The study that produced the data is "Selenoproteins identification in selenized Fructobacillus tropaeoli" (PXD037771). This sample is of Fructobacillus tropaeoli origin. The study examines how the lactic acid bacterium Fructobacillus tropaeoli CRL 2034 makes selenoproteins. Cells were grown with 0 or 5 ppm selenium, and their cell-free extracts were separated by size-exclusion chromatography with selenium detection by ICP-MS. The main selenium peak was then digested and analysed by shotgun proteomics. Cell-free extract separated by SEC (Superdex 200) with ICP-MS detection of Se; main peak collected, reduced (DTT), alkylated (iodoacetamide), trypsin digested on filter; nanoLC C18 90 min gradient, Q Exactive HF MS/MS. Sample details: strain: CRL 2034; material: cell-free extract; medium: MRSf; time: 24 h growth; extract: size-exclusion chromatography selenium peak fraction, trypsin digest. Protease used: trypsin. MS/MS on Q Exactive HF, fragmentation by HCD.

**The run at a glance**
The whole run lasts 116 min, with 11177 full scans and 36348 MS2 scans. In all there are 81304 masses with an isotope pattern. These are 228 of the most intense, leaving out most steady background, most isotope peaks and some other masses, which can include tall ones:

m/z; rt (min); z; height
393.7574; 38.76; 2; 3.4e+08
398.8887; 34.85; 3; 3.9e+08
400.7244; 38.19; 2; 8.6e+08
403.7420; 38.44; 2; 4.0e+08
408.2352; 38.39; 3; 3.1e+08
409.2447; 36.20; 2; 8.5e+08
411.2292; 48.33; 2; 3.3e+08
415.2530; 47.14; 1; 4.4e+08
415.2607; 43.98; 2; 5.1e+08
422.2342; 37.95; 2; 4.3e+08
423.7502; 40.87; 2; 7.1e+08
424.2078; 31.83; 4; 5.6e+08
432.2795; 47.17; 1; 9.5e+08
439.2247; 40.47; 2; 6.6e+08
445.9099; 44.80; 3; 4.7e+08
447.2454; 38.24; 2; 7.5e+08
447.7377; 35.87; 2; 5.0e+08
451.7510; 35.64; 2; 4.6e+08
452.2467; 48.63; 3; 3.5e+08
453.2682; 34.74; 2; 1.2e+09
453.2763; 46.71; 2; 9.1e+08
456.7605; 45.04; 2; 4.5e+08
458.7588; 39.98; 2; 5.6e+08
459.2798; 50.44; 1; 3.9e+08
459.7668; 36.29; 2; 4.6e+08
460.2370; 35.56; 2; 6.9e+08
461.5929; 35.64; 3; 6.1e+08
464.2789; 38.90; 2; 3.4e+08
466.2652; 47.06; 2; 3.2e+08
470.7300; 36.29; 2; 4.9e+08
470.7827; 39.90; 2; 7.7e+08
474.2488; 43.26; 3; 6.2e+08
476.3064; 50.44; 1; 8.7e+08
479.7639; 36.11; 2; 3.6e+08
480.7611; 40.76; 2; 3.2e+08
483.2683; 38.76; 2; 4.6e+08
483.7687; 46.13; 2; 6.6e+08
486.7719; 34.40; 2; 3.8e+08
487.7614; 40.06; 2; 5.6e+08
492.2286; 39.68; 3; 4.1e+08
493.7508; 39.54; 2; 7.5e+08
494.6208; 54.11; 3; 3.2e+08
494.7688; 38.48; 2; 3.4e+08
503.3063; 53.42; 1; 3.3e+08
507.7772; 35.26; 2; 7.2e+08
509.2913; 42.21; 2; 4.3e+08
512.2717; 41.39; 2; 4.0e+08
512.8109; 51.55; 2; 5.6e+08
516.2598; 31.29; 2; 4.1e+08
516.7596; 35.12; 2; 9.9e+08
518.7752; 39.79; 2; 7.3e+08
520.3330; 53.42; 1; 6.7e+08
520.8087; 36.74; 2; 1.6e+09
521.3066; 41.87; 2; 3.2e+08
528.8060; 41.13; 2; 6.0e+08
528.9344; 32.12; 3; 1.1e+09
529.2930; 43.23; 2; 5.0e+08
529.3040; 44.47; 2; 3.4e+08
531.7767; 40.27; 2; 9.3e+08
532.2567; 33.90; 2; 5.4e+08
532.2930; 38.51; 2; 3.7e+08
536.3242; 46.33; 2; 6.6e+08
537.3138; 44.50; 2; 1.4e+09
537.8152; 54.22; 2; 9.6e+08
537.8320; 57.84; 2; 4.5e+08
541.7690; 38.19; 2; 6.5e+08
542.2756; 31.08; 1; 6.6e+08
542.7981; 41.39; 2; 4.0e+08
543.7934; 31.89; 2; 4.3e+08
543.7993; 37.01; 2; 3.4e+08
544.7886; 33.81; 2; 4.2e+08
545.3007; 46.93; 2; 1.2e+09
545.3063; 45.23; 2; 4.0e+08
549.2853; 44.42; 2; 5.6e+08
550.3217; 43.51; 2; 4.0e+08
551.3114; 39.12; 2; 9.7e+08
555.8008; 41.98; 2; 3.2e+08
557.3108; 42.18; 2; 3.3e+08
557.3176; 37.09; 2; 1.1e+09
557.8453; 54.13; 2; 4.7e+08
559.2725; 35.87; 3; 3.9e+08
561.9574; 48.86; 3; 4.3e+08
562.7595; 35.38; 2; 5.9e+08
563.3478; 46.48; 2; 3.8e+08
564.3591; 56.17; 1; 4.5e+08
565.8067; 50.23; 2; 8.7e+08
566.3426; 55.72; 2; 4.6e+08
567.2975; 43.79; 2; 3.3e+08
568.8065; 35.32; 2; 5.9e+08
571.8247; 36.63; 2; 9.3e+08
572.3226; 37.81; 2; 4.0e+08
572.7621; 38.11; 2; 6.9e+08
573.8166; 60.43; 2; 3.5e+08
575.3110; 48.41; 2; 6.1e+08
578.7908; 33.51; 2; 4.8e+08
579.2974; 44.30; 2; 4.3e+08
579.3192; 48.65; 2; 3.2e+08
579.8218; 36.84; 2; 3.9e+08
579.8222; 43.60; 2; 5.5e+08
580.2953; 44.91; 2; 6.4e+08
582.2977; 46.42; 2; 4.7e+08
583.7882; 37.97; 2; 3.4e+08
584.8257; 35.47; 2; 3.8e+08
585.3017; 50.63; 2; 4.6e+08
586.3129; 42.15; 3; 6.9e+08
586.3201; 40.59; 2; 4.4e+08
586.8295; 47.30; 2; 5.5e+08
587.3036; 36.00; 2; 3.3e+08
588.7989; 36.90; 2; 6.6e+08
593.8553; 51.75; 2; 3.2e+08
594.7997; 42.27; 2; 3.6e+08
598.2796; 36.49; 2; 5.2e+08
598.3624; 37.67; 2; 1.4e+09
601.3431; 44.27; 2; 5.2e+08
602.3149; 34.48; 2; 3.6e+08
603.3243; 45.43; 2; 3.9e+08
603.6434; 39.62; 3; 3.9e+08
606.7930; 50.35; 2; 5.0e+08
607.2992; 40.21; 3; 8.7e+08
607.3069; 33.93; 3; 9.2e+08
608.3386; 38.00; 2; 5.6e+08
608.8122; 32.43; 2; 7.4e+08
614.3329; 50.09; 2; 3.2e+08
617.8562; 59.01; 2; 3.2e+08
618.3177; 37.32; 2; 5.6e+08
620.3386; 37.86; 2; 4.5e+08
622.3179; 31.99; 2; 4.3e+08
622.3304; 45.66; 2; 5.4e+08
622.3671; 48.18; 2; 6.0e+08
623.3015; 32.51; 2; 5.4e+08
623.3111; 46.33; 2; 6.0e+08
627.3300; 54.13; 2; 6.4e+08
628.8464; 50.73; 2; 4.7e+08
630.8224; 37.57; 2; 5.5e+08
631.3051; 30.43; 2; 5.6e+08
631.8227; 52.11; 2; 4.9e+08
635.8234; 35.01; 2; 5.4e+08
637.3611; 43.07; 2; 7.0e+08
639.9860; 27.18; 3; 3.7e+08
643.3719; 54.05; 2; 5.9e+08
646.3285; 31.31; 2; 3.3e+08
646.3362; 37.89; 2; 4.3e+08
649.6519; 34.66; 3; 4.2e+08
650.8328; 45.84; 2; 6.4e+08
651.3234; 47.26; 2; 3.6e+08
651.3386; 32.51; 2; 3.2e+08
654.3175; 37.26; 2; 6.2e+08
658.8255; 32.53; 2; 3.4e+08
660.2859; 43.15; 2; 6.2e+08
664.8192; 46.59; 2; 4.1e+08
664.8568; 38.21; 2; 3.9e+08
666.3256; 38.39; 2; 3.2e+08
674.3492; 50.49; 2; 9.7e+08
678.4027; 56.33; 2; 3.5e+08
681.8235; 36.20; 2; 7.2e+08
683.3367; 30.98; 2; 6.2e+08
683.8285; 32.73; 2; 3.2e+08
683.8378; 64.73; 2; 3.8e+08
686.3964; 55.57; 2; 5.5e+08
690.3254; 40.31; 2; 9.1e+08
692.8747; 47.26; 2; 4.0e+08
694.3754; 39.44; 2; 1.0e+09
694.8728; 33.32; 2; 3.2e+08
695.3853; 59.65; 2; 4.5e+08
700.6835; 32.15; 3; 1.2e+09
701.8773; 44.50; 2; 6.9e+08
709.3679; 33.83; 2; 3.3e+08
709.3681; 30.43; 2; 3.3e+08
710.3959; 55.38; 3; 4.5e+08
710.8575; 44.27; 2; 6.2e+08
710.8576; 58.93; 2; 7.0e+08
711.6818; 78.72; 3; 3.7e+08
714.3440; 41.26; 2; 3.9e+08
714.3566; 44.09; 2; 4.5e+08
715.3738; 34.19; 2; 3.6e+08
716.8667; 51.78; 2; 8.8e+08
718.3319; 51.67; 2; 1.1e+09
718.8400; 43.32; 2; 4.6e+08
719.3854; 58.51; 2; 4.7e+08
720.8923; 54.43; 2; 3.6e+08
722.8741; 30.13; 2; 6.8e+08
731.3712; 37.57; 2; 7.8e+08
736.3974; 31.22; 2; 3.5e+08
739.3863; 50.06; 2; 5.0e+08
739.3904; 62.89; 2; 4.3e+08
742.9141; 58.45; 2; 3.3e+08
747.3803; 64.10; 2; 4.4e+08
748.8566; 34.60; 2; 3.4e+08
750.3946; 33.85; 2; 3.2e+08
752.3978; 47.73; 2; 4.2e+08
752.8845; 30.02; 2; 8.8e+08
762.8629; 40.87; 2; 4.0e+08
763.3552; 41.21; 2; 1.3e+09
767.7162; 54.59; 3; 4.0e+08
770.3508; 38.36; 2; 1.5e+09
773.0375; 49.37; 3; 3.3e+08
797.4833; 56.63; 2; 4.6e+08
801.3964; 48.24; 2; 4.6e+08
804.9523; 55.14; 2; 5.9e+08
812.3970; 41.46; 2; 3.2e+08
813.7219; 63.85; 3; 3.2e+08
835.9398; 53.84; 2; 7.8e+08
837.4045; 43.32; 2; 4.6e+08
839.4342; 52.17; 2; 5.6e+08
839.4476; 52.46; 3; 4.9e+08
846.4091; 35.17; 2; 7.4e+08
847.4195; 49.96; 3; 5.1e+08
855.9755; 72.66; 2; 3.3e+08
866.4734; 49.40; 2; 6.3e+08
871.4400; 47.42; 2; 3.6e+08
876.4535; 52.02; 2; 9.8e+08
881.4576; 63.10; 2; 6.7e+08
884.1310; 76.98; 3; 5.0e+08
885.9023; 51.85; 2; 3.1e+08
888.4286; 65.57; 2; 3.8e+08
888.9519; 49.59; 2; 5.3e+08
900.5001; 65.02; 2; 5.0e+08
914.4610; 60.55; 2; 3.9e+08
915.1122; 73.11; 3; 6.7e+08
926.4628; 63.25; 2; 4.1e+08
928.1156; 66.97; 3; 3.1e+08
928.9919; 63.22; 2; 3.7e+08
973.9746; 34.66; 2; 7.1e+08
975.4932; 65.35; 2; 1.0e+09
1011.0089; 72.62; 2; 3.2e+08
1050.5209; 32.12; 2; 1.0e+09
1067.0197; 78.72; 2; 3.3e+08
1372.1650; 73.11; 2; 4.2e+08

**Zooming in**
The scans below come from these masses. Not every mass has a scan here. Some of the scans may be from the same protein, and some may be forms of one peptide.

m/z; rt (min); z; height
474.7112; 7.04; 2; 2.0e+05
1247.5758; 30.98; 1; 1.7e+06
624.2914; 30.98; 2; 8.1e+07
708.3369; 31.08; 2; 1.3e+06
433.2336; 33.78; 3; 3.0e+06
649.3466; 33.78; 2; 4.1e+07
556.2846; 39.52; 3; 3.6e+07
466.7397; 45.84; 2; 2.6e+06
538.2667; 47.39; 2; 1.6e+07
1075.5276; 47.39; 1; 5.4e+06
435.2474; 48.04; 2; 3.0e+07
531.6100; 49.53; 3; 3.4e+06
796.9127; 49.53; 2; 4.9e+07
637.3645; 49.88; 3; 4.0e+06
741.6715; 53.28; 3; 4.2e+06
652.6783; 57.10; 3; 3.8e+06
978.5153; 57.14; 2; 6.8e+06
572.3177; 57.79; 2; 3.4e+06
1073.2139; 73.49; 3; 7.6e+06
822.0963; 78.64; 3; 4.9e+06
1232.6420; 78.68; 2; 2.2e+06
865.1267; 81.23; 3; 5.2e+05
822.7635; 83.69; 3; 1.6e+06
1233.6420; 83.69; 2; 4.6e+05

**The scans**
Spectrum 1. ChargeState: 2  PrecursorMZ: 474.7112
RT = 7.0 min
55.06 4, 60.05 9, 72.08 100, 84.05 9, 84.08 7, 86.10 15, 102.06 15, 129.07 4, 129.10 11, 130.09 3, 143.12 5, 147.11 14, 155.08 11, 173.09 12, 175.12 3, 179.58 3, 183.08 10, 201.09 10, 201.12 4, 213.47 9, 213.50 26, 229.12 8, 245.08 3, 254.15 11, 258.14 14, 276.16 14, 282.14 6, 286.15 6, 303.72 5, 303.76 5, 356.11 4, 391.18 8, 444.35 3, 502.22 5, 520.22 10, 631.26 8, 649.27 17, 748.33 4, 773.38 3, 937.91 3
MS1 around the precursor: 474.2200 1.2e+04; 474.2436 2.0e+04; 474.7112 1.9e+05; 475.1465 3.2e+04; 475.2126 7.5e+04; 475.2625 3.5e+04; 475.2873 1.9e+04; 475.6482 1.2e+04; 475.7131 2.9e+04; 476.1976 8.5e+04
Potential peptides:
1. EAVEEDEK - near certain
From: UPF0324 family (YeiH) (R53137_KAKDMLNK_00683, A0ABN9YT29)
Interpreted peaks: immonium V 72.08, immonium E-H2O 84.05, immonium K-NH3 84.08, a1 102.06, y1-H2O 129.10, y1-NH3 130.09, y1 147.11, a2 173.09, b2-H2O 183.08, b2 201.09, int(VE-CO) 201.12, int(VE) 229.12, int(ED) 245.08, y2-H2O 258.14, y2 276.16, b3-H2O 282.14, y3 391.18, y4-H2O 502.22, y4 520.22, y5-H2O 631.26, y5 649.27, y6 748.33

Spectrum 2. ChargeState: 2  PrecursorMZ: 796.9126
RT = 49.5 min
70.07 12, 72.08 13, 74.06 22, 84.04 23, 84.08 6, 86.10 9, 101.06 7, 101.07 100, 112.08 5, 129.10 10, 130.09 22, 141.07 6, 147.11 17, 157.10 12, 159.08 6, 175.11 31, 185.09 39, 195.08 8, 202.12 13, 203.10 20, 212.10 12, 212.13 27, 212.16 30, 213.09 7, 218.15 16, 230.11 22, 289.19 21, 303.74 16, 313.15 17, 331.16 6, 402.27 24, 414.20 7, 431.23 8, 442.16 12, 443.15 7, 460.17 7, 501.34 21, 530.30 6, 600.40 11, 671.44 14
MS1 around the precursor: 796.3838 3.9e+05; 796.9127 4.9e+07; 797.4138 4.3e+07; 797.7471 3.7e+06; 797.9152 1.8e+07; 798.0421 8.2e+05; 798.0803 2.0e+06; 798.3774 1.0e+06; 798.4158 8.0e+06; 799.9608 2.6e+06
Potential peptides:
1. TTQTDDPYAVVLAAK - near certain
From: DUF2278 family (YueI) (R53137_KAKDMLNK_00708, A0ABM9MTE9)
Interpreted peaks: immonium P 70.07, immonium V 72.08, a1 74.06, immonium Q-NH3 84.04, immonium K-NH3 84.08, immonium L/I 86.10, immonium Q 101.07, y1-H2O 129.10, y1-NH3 130.09, y1 147.11, a2 175.11, b2-H2O 185.09, int(TQ-CO) 202.12, b2 203.10, int(TQ-H2O) 212.10, int(DP) 213.09, y2 218.15, int(TQ) 230.11, y3 289.19, b3-H2O 313.15, b3 331.16, y4 402.27, b4-H2O 414.20, int(PYAV) 431.23, int(QTDD) 460.17, y5 501.34, int(PYAVV) 530.30, y6 600.40, y7 671.44

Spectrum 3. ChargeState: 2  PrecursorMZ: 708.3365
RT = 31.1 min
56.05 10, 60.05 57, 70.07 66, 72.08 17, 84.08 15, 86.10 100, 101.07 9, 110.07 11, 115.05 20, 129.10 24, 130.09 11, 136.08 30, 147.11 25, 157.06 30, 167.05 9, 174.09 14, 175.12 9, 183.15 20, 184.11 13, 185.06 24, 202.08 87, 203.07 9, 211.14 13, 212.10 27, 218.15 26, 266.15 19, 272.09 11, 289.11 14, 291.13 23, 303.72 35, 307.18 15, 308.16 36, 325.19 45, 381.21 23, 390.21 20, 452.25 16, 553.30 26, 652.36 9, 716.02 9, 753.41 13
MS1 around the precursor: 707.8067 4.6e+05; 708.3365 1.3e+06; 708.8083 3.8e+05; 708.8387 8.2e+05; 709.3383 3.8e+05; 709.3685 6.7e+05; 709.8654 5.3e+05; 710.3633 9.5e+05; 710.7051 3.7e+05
Potential peptides: unidentified

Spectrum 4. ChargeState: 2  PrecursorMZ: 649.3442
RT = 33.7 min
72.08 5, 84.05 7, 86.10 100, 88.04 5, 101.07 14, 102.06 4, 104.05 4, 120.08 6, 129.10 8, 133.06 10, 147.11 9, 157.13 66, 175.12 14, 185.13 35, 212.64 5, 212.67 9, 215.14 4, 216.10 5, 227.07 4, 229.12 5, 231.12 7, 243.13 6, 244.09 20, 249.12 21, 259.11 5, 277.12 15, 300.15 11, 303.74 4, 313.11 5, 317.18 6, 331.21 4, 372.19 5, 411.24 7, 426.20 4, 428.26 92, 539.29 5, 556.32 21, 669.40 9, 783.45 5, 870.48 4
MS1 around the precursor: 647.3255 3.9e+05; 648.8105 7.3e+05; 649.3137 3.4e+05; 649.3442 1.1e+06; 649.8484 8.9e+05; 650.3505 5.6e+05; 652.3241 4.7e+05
Potential peptides:
1. ALDQSNIQPGVR - near certain
From: Ribosomal RNA small subunit methyltransferase A (ksgA, A0A3F3HDX8)
Interpreted peaks: immonium V 72.08, immonium Q-NH3 84.05, immonium L/I 86.10, immonium D 88.04, immonium Q 101.07, a2 157.13, y1 175.12, b2 185.13, int(QS) 216.10, int(LD) 229.12, int(DQ) 244.09, b3 300.15, y3 331.21, y4-NH3 411.24, y4 428.26, y5-NH3 539.29, y5 556.32, y6 669.40, y7 783.45, y8 870.48

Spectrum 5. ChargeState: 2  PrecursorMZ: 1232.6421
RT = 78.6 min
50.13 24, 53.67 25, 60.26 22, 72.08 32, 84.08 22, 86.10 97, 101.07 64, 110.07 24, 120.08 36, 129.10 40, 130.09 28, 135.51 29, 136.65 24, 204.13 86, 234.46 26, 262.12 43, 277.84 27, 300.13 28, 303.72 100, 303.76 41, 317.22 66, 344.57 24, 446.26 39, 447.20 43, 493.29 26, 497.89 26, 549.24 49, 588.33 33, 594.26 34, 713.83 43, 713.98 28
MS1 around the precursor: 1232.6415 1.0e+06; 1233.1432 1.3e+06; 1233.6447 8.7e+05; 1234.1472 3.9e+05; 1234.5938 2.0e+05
Potential peptides:
1. FGQNFLTDQNILTGIVDAAELGK - very likely
From: Ribosomal RNA small subunit methyltransferase A (ksgA, A0A3F3HDX8)
Interpreted peaks: immonium V 72.08, immonium K-NH3 84.08, immonium L/I 86.10, immonium Q 101.07, immonium F 120.08, y1-H2O 129.10, y1-NH3 130.09, y2 204.13, int(NF) 262.12, int(GQN) 300.13, y3 317.22, y4 446.26, b4 447.20, y6 588.33, b5 594.26

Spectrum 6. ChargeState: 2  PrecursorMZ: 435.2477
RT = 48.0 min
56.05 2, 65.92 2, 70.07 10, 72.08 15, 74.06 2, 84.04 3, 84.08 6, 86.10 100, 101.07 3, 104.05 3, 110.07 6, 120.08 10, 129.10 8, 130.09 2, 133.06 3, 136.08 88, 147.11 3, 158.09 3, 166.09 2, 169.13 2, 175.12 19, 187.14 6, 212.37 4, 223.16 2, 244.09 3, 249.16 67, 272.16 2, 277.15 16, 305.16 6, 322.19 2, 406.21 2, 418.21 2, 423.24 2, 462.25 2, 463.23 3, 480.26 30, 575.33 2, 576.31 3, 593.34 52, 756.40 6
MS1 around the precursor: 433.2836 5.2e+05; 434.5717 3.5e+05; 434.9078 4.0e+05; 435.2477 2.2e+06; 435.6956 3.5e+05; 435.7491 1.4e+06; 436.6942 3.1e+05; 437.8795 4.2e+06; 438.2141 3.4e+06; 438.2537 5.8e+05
Potential peptides:
1. LYLGTFR - near certain
From: DUF2278 family (YueI) (R53137_KAKDMLNK_00708, A0ABM9MTE9)
Interpreted peaks: immonium T 74.06, immonium L/I 86.10, immonium F 120.08, immonium Y 136.08, y1-NH3 158.09, y1 175.12, a2 249.16, int(LGT) 272.16, b2 277.15, y2-NH3 305.16, y2 322.19, y3-NH3 406.21, y3 423.24, y4-H2O 462.25, y4-NH3 463.23, y4 480.26, y5-H2O 575.33, y5-NH3 576.31, y5 593.34, y6 756.40

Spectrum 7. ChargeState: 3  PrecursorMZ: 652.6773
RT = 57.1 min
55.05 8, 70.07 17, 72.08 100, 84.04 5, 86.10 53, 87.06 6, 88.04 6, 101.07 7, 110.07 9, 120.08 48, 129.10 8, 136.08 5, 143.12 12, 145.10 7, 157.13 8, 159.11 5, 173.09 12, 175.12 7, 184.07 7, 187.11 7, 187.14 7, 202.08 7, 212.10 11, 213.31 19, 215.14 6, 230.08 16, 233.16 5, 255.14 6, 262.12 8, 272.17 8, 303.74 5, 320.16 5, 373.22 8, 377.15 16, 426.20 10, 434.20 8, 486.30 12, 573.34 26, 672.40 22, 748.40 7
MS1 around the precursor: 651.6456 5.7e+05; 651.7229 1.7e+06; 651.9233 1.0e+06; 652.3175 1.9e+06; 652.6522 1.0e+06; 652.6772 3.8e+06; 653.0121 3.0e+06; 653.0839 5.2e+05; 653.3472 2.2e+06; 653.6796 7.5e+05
Potential peptides:
1. TAFNPAPNVDSAVVSLTPR - near certain
From: Ribosomal RNA small subunit methyltransferase A (ksgA, A0A3F3HDX8)
Interpreted peaks: immonium P 70.07, immonium V 72.08, immonium L/I 86.10, immonium N 87.06, immonium D 88.04, immonium F 120.08, a2 145.10, int(VS-CO) 159.11, b2 173.09, y1 175.12, int(VS) 187.11, int(LT-CO) 187.14, int(NP) 212.10, int(LT) 215.14, y2-NH3 255.14, int(FN) 262.12, y2 272.17, b3 320.16, y3 373.22, int(PNVD) 426.20, b4 434.20, y4 486.30, y5 573.34, y6 672.40

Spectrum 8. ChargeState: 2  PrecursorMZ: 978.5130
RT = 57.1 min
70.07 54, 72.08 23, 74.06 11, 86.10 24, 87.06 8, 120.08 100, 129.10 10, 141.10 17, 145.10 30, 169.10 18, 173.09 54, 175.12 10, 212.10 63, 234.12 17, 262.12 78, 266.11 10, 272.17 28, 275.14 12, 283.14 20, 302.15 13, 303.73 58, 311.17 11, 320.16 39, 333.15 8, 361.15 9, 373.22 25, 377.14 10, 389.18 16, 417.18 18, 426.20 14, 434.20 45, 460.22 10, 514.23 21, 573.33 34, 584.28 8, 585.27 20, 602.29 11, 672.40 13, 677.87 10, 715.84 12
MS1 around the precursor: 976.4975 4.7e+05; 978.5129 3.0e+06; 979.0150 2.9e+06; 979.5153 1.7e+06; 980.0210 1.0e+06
Same neutral mass as scan 7, in a different charge state and at about the same time. The peaks in common include scan 7's b2, b3, b4, y1, y2, y3, y5 and y6.
Potential peptides:
1. TAFNPAPNVDSAVVSLTPR - near certain
From: Ribosomal RNA small subunit methyltransferase A (ksgA, A0A3F3HDX8)
Interpreted peaks: immonium P 70.07, immonium V 72.08, a1 74.06, immonium L/I 86.10, immonium N 87.06, immonium F 120.08, int(PA-CO) 141.10, a2 145.10, int(PA) 169.10, b2 173.09, y1 175.12, int(NP) 212.10, int(FN-CO) 234.12, int(FN) 262.12, y2 272.17, int(NPA) 283.14, b3-H2O 302.15, int(PNV) 311.17, b3 320.16, int(AFN) 333.15, y3 373.22, b4-NH3 417.18, int(PNVD) 426.20, b4 434.20, b5-NH3 514.23, y5 573.33, b6-H2O 584.28, b6-NH3 585.27, b6 602.29, y6 672.40, y13++ 677.87

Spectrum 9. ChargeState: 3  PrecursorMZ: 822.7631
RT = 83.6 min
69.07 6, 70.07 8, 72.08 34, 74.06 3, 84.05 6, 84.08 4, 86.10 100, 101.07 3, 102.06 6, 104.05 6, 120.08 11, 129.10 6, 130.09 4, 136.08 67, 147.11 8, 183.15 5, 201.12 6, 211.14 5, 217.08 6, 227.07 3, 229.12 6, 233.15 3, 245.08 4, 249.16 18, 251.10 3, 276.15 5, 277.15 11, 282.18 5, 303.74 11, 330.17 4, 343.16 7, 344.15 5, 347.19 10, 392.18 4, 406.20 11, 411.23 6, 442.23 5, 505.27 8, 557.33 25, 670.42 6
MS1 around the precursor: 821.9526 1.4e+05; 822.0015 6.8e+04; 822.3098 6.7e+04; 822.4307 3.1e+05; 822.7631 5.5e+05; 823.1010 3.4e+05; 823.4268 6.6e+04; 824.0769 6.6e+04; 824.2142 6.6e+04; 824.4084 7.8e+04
Potential peptides:
1. IYEVINDIVEDYISELPIAEK picked at isotope +1 - very likely
From: Uncharacterized protein (FTRO_0220030, A0A3F3H211)
Interpreted peaks: immonium P 70.07, immonium V 72.08, y1++ 74.06, immonium E-H2O 84.05, immonium K-NH3 84.08, immonium L/I 86.10, immonium E 102.06, y1-H2O 129.10, y1-NH3 130.09, immonium Y 136.08, y1 147.11, int(LP-CO) 183.15, int(IS) 201.12, int(LP) 211.14, int(SE) 217.08, int(ED-H2O) 227.07, int(EV) 229.12, int(ED) 245.08, a2 249.16, y2 276.15, b2 277.15, int(PIA) 282.18, y3-NH3 330.17, int(IND) 343.16, int(VED) 344.15, y3 347.19, int(YEV) 392.18, b3 406.20, int(PIAE) 411.23, int(VIND) 442.23, b4 505.27, y5 557.33, y6 670.42

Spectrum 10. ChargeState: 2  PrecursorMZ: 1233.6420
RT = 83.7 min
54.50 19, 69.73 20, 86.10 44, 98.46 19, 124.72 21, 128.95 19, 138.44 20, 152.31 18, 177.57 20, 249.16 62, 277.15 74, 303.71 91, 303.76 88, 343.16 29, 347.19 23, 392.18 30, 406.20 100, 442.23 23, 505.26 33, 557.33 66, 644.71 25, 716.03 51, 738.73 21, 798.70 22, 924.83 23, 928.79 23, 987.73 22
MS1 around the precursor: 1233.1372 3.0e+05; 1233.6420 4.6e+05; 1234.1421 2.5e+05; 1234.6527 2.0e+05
Potential peptides:
1. IYEVINDIVEDYISELPIAEK picked at isotope +1 - likely
From: Uncharacterized protein (FTRO_0220030, A0A3F3H211), if the peptide is right
Interpreted peaks: immonium L/I 86.10, a2 249.16, b2 277.15, int(IND) 343.16, y3 347.19, int(YEV) 392.18, b3 406.20, int(VIND) 442.23, b4 505.26, y5 557.33

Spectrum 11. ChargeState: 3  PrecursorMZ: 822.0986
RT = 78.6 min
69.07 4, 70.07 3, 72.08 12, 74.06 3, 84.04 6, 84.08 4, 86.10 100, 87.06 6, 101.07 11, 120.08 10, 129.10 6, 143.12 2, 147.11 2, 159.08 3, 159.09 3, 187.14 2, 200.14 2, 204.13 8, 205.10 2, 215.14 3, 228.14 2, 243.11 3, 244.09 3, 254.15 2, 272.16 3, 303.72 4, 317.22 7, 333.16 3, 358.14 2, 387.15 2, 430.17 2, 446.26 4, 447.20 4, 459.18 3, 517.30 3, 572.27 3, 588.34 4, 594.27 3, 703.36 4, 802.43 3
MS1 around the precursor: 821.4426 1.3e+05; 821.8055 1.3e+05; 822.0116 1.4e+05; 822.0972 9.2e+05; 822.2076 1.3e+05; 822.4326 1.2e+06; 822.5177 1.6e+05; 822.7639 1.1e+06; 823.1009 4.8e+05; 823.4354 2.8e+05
Same neutral mass as scan 5, in a different charge state and at about the same time. Shared peaks include that scan's b4, b5, y2, y3, y4 and y6.
Potential peptides:
1. FGQNFLTDQNILTGIVDAAELGK - near certain
From: Ribosomal RNA small subunit methyltransferase A (ksgA, A0A3F3HDX8)
Interpreted peaks: immonium V 72.08, y1++ 74.06, immonium E-H2O 84.04, immonium K-NH3 84.08, immonium L/I 86.10, immonium N 87.06, immonium Q 101.07, immonium F 120.08, y1-H2O 129.10, y1 147.11, int(TG) 159.08, int(LT-CO) 187.14, int(NI-CO) 200.14, y2 204.13, b2 205.10, int(LT) 215.14, int(NI) 228.14, int(QN) 243.11, int(DQ) 244.09, int(LTG-H2O) 254.15, int(LTG) 272.16, y3 317.22, b3 333.16, int(DQN) 358.14, int(DAAE) 387.15, b4-NH3 430.17, y4 446.26, b4 447.20, int(TDQN) 459.18, y5 517.30, y6 588.34, b5 594.27, y7 703.36, y8 802.43

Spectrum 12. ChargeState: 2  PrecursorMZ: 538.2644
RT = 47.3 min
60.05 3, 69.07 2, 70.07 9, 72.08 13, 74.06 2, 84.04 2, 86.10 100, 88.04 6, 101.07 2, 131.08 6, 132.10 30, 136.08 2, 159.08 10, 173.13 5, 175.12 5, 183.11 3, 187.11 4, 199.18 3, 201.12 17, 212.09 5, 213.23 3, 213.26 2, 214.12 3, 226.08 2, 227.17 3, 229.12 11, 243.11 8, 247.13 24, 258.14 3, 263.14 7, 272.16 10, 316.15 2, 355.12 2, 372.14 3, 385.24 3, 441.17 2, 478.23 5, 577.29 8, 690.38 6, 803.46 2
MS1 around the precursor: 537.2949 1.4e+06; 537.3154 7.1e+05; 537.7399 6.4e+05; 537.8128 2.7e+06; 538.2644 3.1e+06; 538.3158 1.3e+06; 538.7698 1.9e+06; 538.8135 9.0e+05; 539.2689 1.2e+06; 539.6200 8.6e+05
Potential peptides:
1. SAVNQESIDL - very likely
From: DUF2278 family (YueI) (R53137_KAKDMLNK_00708, A0ABM9MTE9)
Interpreted peaks: a1 60.05, immonium V 72.08, immonium E-H2O 84.04, immonium L/I 86.10, immonium D 88.04, immonium Q 101.07, a2 131.08, y1 132.10, b2 159.08, int(SI-CO) 173.13, int(SI-H2O) 183.11, int(SI) 201.12, int(VN) 214.12, y2-H2O 229.12, int(NQ) 243.11, y2 247.13, b3 258.14, int(SID) 316.15
Probable co-eluting peptide: TGILLVTSDR/2 at m/z 537.81, with y1 175.12, b3 272.16, b4 385.24, y4 478.23, y5 577.29, y6 690.38, y7 803.46

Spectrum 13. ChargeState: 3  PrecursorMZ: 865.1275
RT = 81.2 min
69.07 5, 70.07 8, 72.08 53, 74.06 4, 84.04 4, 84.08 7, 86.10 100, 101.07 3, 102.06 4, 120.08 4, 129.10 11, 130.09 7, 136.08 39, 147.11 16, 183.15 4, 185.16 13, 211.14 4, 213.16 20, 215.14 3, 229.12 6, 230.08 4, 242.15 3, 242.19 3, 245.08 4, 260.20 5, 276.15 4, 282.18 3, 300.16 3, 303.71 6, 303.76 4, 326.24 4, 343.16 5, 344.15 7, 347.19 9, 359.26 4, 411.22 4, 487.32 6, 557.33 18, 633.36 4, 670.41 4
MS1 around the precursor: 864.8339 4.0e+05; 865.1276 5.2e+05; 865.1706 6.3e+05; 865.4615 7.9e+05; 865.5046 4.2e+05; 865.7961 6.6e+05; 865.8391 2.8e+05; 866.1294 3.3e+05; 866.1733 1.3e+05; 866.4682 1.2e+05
Potential peptides:
1. KIYEVINDIVEDYISELPIAEK - very likely
From: Uncharacterized protein (FTRO_0220030, A0A3F3H211)
Interpreted peaks: immonium P 70.07, immonium V 72.08, y1++ 74.06, immonium E-H2O 84.04, immonium K-NH3 84.08, immonium L/I 86.10, immonium E 102.06, y1-H2O 129.10, y1-NH3 130.09, immonium Y 136.08, y1 147.11, int(LP-CO) 183.15, int(VI-CO) 185.16, int(LP) 211.14, int(VI) 213.16, int(EV) 229.12, int(ND) 230.08, b2 242.19, int(ED) 245.08, y2 276.15, int(PIA) 282.18, int(IND) 343.16, int(VED) 344.15, y3 347.19, int(PIAE) 411.22, y5 557.33, b5 633.36, y6 670.41

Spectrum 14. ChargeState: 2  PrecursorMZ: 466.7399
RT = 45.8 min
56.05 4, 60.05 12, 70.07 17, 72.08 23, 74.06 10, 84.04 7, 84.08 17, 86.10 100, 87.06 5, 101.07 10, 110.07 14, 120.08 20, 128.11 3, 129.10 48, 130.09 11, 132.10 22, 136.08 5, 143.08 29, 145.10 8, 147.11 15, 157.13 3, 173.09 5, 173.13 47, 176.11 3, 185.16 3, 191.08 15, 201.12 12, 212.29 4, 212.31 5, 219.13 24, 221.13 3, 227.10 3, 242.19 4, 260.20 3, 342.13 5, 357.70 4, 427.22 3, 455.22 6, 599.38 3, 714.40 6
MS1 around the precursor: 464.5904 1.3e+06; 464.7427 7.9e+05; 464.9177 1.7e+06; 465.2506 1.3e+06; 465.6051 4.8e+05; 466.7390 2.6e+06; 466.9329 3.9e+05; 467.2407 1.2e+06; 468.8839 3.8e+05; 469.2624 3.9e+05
Potential peptides:
1. SMPEDLLK - very likely
From: Uncharacterized protein (FTRO_0220030, A0A3F3H211)
Interpreted peaks: a1 60.05, immonium P 70.07, immonium E-H2O 84.04, immonium K-NH3 84.08, immonium L/I 86.10, y1-H2O 129.10, y1-NH3 130.09, y1 147.11, a2 191.08, y2-H2O 242.19, y2 260.20, int(PED) 342.13, y6++ 357.70, int(PEDL) 455.22, y6 714.40

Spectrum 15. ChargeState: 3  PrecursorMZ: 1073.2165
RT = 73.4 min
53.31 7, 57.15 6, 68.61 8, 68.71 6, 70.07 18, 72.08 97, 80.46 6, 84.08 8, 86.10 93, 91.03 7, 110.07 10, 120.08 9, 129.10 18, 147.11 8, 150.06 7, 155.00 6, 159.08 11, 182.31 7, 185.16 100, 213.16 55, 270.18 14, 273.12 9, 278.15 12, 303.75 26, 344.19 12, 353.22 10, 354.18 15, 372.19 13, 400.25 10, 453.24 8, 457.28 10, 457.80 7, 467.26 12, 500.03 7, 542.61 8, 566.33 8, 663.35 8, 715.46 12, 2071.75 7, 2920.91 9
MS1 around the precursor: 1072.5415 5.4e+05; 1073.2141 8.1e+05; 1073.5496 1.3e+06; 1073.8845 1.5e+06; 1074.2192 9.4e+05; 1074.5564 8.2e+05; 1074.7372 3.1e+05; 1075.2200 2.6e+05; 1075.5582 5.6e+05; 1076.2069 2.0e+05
Potential peptides: unassigned

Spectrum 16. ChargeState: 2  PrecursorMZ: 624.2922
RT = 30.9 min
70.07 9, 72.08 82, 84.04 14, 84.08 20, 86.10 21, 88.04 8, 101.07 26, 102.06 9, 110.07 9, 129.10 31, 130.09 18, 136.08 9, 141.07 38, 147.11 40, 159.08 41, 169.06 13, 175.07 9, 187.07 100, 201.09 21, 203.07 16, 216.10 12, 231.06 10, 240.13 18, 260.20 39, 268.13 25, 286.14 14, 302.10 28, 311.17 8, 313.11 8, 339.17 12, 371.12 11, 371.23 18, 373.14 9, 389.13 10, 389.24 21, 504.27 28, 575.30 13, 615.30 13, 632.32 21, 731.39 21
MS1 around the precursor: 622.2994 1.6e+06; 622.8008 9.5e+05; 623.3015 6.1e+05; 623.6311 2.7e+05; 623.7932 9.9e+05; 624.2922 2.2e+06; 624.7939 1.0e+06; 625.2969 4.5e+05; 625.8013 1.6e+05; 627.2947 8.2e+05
Potential peptides:
1. ADDSQVQDELK - near certain
From: DUF2278 family (YueI) (R53137_KAKDMLNK_00708, A0ABM9MTE9)
Interpreted peaks: immonium V 72.08, immonium E-H2O 84.04, immonium K-NH3 84.08, immonium L/I 86.10, immonium D 88.04, immonium Q 101.07, immonium E 102.06, y1-H2O 129.10, y1-NH3 130.09, y1 147.11, a2 159.08, b2-H2O 169.06, int(DS-CO) 175.07, b2 187.07, int(DS) 203.07, int(SQ) 216.10, int(DD) 231.06, y2 260.20, b3 302.10, b4-H2O 371.12, y3-H2O 371.23, int(QDE) 373.14, b4 389.13, y3 389.24, y4 504.27, y5-NH3 615.30, y5 632.32, y6 731.39

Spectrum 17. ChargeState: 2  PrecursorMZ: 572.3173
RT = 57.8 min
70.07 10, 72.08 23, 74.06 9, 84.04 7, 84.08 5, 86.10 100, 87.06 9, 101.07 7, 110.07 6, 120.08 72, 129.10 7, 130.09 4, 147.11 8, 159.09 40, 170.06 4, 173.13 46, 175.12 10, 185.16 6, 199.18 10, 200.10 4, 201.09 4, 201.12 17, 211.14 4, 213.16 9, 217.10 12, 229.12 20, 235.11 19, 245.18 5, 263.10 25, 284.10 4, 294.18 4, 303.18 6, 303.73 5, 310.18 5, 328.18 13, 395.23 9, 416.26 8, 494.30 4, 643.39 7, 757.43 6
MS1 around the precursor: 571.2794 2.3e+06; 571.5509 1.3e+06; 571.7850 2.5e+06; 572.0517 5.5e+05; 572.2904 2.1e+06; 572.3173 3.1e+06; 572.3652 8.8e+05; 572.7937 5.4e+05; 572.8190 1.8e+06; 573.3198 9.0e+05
Potential peptides:
1. SLWNNLLQR - near certain
From: Ribosomal RNA small subunit methyltransferase A (ksgA, A0A3F3HDX8)
Interpreted peaks: immonium Q-NH3 84.04, immonium L/I 86.10, immonium N 87.06, immonium Q 101.07, immonium W 159.09, a2 173.13, y1 175.12, b2 201.12, y2 303.18, y3 416.26, y5 643.39, y6 757.43

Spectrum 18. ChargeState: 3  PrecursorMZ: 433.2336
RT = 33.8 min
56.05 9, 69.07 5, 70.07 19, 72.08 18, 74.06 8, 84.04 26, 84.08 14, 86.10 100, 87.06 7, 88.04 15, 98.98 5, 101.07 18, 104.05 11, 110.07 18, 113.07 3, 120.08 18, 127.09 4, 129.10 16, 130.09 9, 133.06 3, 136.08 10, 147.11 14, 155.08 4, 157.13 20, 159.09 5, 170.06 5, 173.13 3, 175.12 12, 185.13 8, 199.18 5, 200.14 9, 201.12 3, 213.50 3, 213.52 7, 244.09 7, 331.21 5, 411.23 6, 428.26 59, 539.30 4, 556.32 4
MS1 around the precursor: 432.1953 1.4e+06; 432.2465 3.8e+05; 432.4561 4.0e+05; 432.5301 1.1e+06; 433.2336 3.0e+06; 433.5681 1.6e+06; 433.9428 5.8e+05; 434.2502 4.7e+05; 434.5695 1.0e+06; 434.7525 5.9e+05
The same neutral mass as scan 4, at another charge and at about the same time. The peaks in common include that scan's b2, y1, y3, y4 and y5.
Potential peptides:
1. ALDQSNIQPGVR - very likely
From: Ribosomal RNA small subunit methyltransferase A (ksgA, A0A3F3HDX8)
Interpreted peaks: immonium P 70.07, immonium V 72.08, immonium Q-NH3 84.04, immonium L/I 86.10, immonium N 87.06, immonium D 88.04, immonium Q 101.07, int(PG-CO) 127.09, int(PG) 155.08, a2 157.13, y1 175.12, b2 185.13, int(DQ) 244.09, y3 331.21, y4-NH3 411.23, y4 428.26, y5-NH3 539.30, y5 556.32

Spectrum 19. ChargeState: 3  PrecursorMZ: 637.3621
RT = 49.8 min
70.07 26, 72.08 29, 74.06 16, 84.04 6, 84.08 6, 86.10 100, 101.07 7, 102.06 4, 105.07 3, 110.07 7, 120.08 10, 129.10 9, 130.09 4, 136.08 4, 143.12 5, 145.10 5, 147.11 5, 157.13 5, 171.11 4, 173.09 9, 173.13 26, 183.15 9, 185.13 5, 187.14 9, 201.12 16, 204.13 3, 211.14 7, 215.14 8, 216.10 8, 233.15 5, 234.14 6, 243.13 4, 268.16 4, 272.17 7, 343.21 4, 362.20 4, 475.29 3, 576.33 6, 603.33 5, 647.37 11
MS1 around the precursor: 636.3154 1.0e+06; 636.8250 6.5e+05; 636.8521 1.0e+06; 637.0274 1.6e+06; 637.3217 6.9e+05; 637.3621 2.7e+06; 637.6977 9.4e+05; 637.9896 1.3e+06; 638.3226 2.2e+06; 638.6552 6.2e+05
Potential peptides:
1. LPLNTHTAVTTIATLQSK picked at isotope +1 - likely
2. LPLN[Deamidated]THTAVTTIATLQSK - long shot
Deamidation and a 13C precursor both add about 1 Da.
From: Uncharacterized protein (FTRO_0220030, A0A3F3H211)
Interpreted peaks (best match): immonium P 70.07, immonium V 72.08, y1++ 74.06, immonium Q-NH3 84.04, immonium K-NH3 84.08, immonium L/I 86.10, immonium Q 101.07, immonium H 110.07, y1-H2O 129.10, y1-NH3 130.09, int(AV-CO) 143.12, y1 147.11, int(IA-CO) 157.13, int(AV) 171.11, y3-NH3++ 173.09, int(VT-CO) 173.13, a2 183.15, int(IA) 185.13, int(TI-CO) 187.14, int(VT) 201.12, b2 211.14, int(TI) 215.14, int(NT) 216.10, y2 234.14, y3 362.20, y4 475.29, y5 576.33, y6 647.37

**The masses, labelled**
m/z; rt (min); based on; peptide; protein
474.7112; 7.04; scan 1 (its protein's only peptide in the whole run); EAVEEDEK; UPF0324 family (YeiH) (A0ABN9YT29) (rests on one peptide)
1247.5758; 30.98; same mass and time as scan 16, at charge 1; ADDSQVQDELK; DUF2278 family (YueI) (A0ABM9MTE9)
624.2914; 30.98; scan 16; ADDSQVQDELK; DUF2278 family (YueI) (A0ABM9MTE9)
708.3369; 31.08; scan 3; unknown; -
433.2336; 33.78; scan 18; ALDQSNIQPGVR; ksgA
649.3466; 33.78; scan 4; ALDQSNIQPGVR; ksgA
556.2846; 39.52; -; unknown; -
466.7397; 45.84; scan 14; SMPEDLLK; Uncharacterized protein (A0A3F3H211)
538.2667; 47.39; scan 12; SAVNQESIDL; DUF2278 family (YueI) (A0ABM9MTE9)
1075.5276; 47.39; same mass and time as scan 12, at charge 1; SAVNQESIDL; DUF2278 family (YueI) (A0ABM9MTE9)
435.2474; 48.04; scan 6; LYLGTFR; DUF2278 family (YueI) (A0ABM9MTE9)
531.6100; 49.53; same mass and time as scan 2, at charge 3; TTQTDDPYAVVLAAK; DUF2278 family (YueI) (A0ABM9MTE9)
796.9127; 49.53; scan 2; TTQTDDPYAVVLAAK; DUF2278 family (YueI) (A0ABM9MTE9)
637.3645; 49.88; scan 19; LPLNTHTAVTTIATLQSK picked at isotope +1 (uncertain); Uncharacterized protein (A0A3F3H211)
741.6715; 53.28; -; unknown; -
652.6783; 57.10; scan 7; TAFNPAPNVDSAVVSLTPR; ksgA
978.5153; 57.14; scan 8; TAFNPAPNVDSAVVSLTPR; ksgA
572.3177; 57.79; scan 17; SLWNNLLQR; ksgA
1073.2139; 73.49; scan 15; unknown; -
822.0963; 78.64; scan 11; FGQNFLTDQNILTGIVDAAELGK; ksgA
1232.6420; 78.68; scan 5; FGQNFLTDQNILTGIVDAAELGK; ksgA
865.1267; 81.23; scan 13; KIYEVINDIVEDYISELPIAEK; Uncharacterized protein (A0A3F3H211)
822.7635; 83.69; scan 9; IYEVINDIVEDYISELPIAEK picked at isotope +1; Uncharacterized protein (A0A3F3H211)
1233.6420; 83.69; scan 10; IYEVINDIVEDYISELPIAEK picked at isotope +1 (uncertain); Uncharacterized protein (A0A3F3H211), if the peptide is right

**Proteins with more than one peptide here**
- Scans 2, 6, 12 and 16: 4 peptides of DUF2278 family (YueI) (R53137_KAKDMLNK_00708, A0ABM9MTE9). These scans cover residues 27-33, 45-55 and 100-124 of its 124 residues.
- Scans 4, 5, 7, 8, 11, 17 and 18: 4 peptides of Ribosomal RNA small subunit methyltransferase A (ksgA, A0A3F3HDX8). These scans cover residues 28-50, 195-213, 239-247 and 261-272 of its 296 residues.
- Scans 9, 13, 14 and 19: 4 peptides of Uncharacterized protein (FTRO_0220030, A0A3F3H211). These scans cover residues 33-40 and 57-96 of its 113 residues. Scan 10 may belong here too.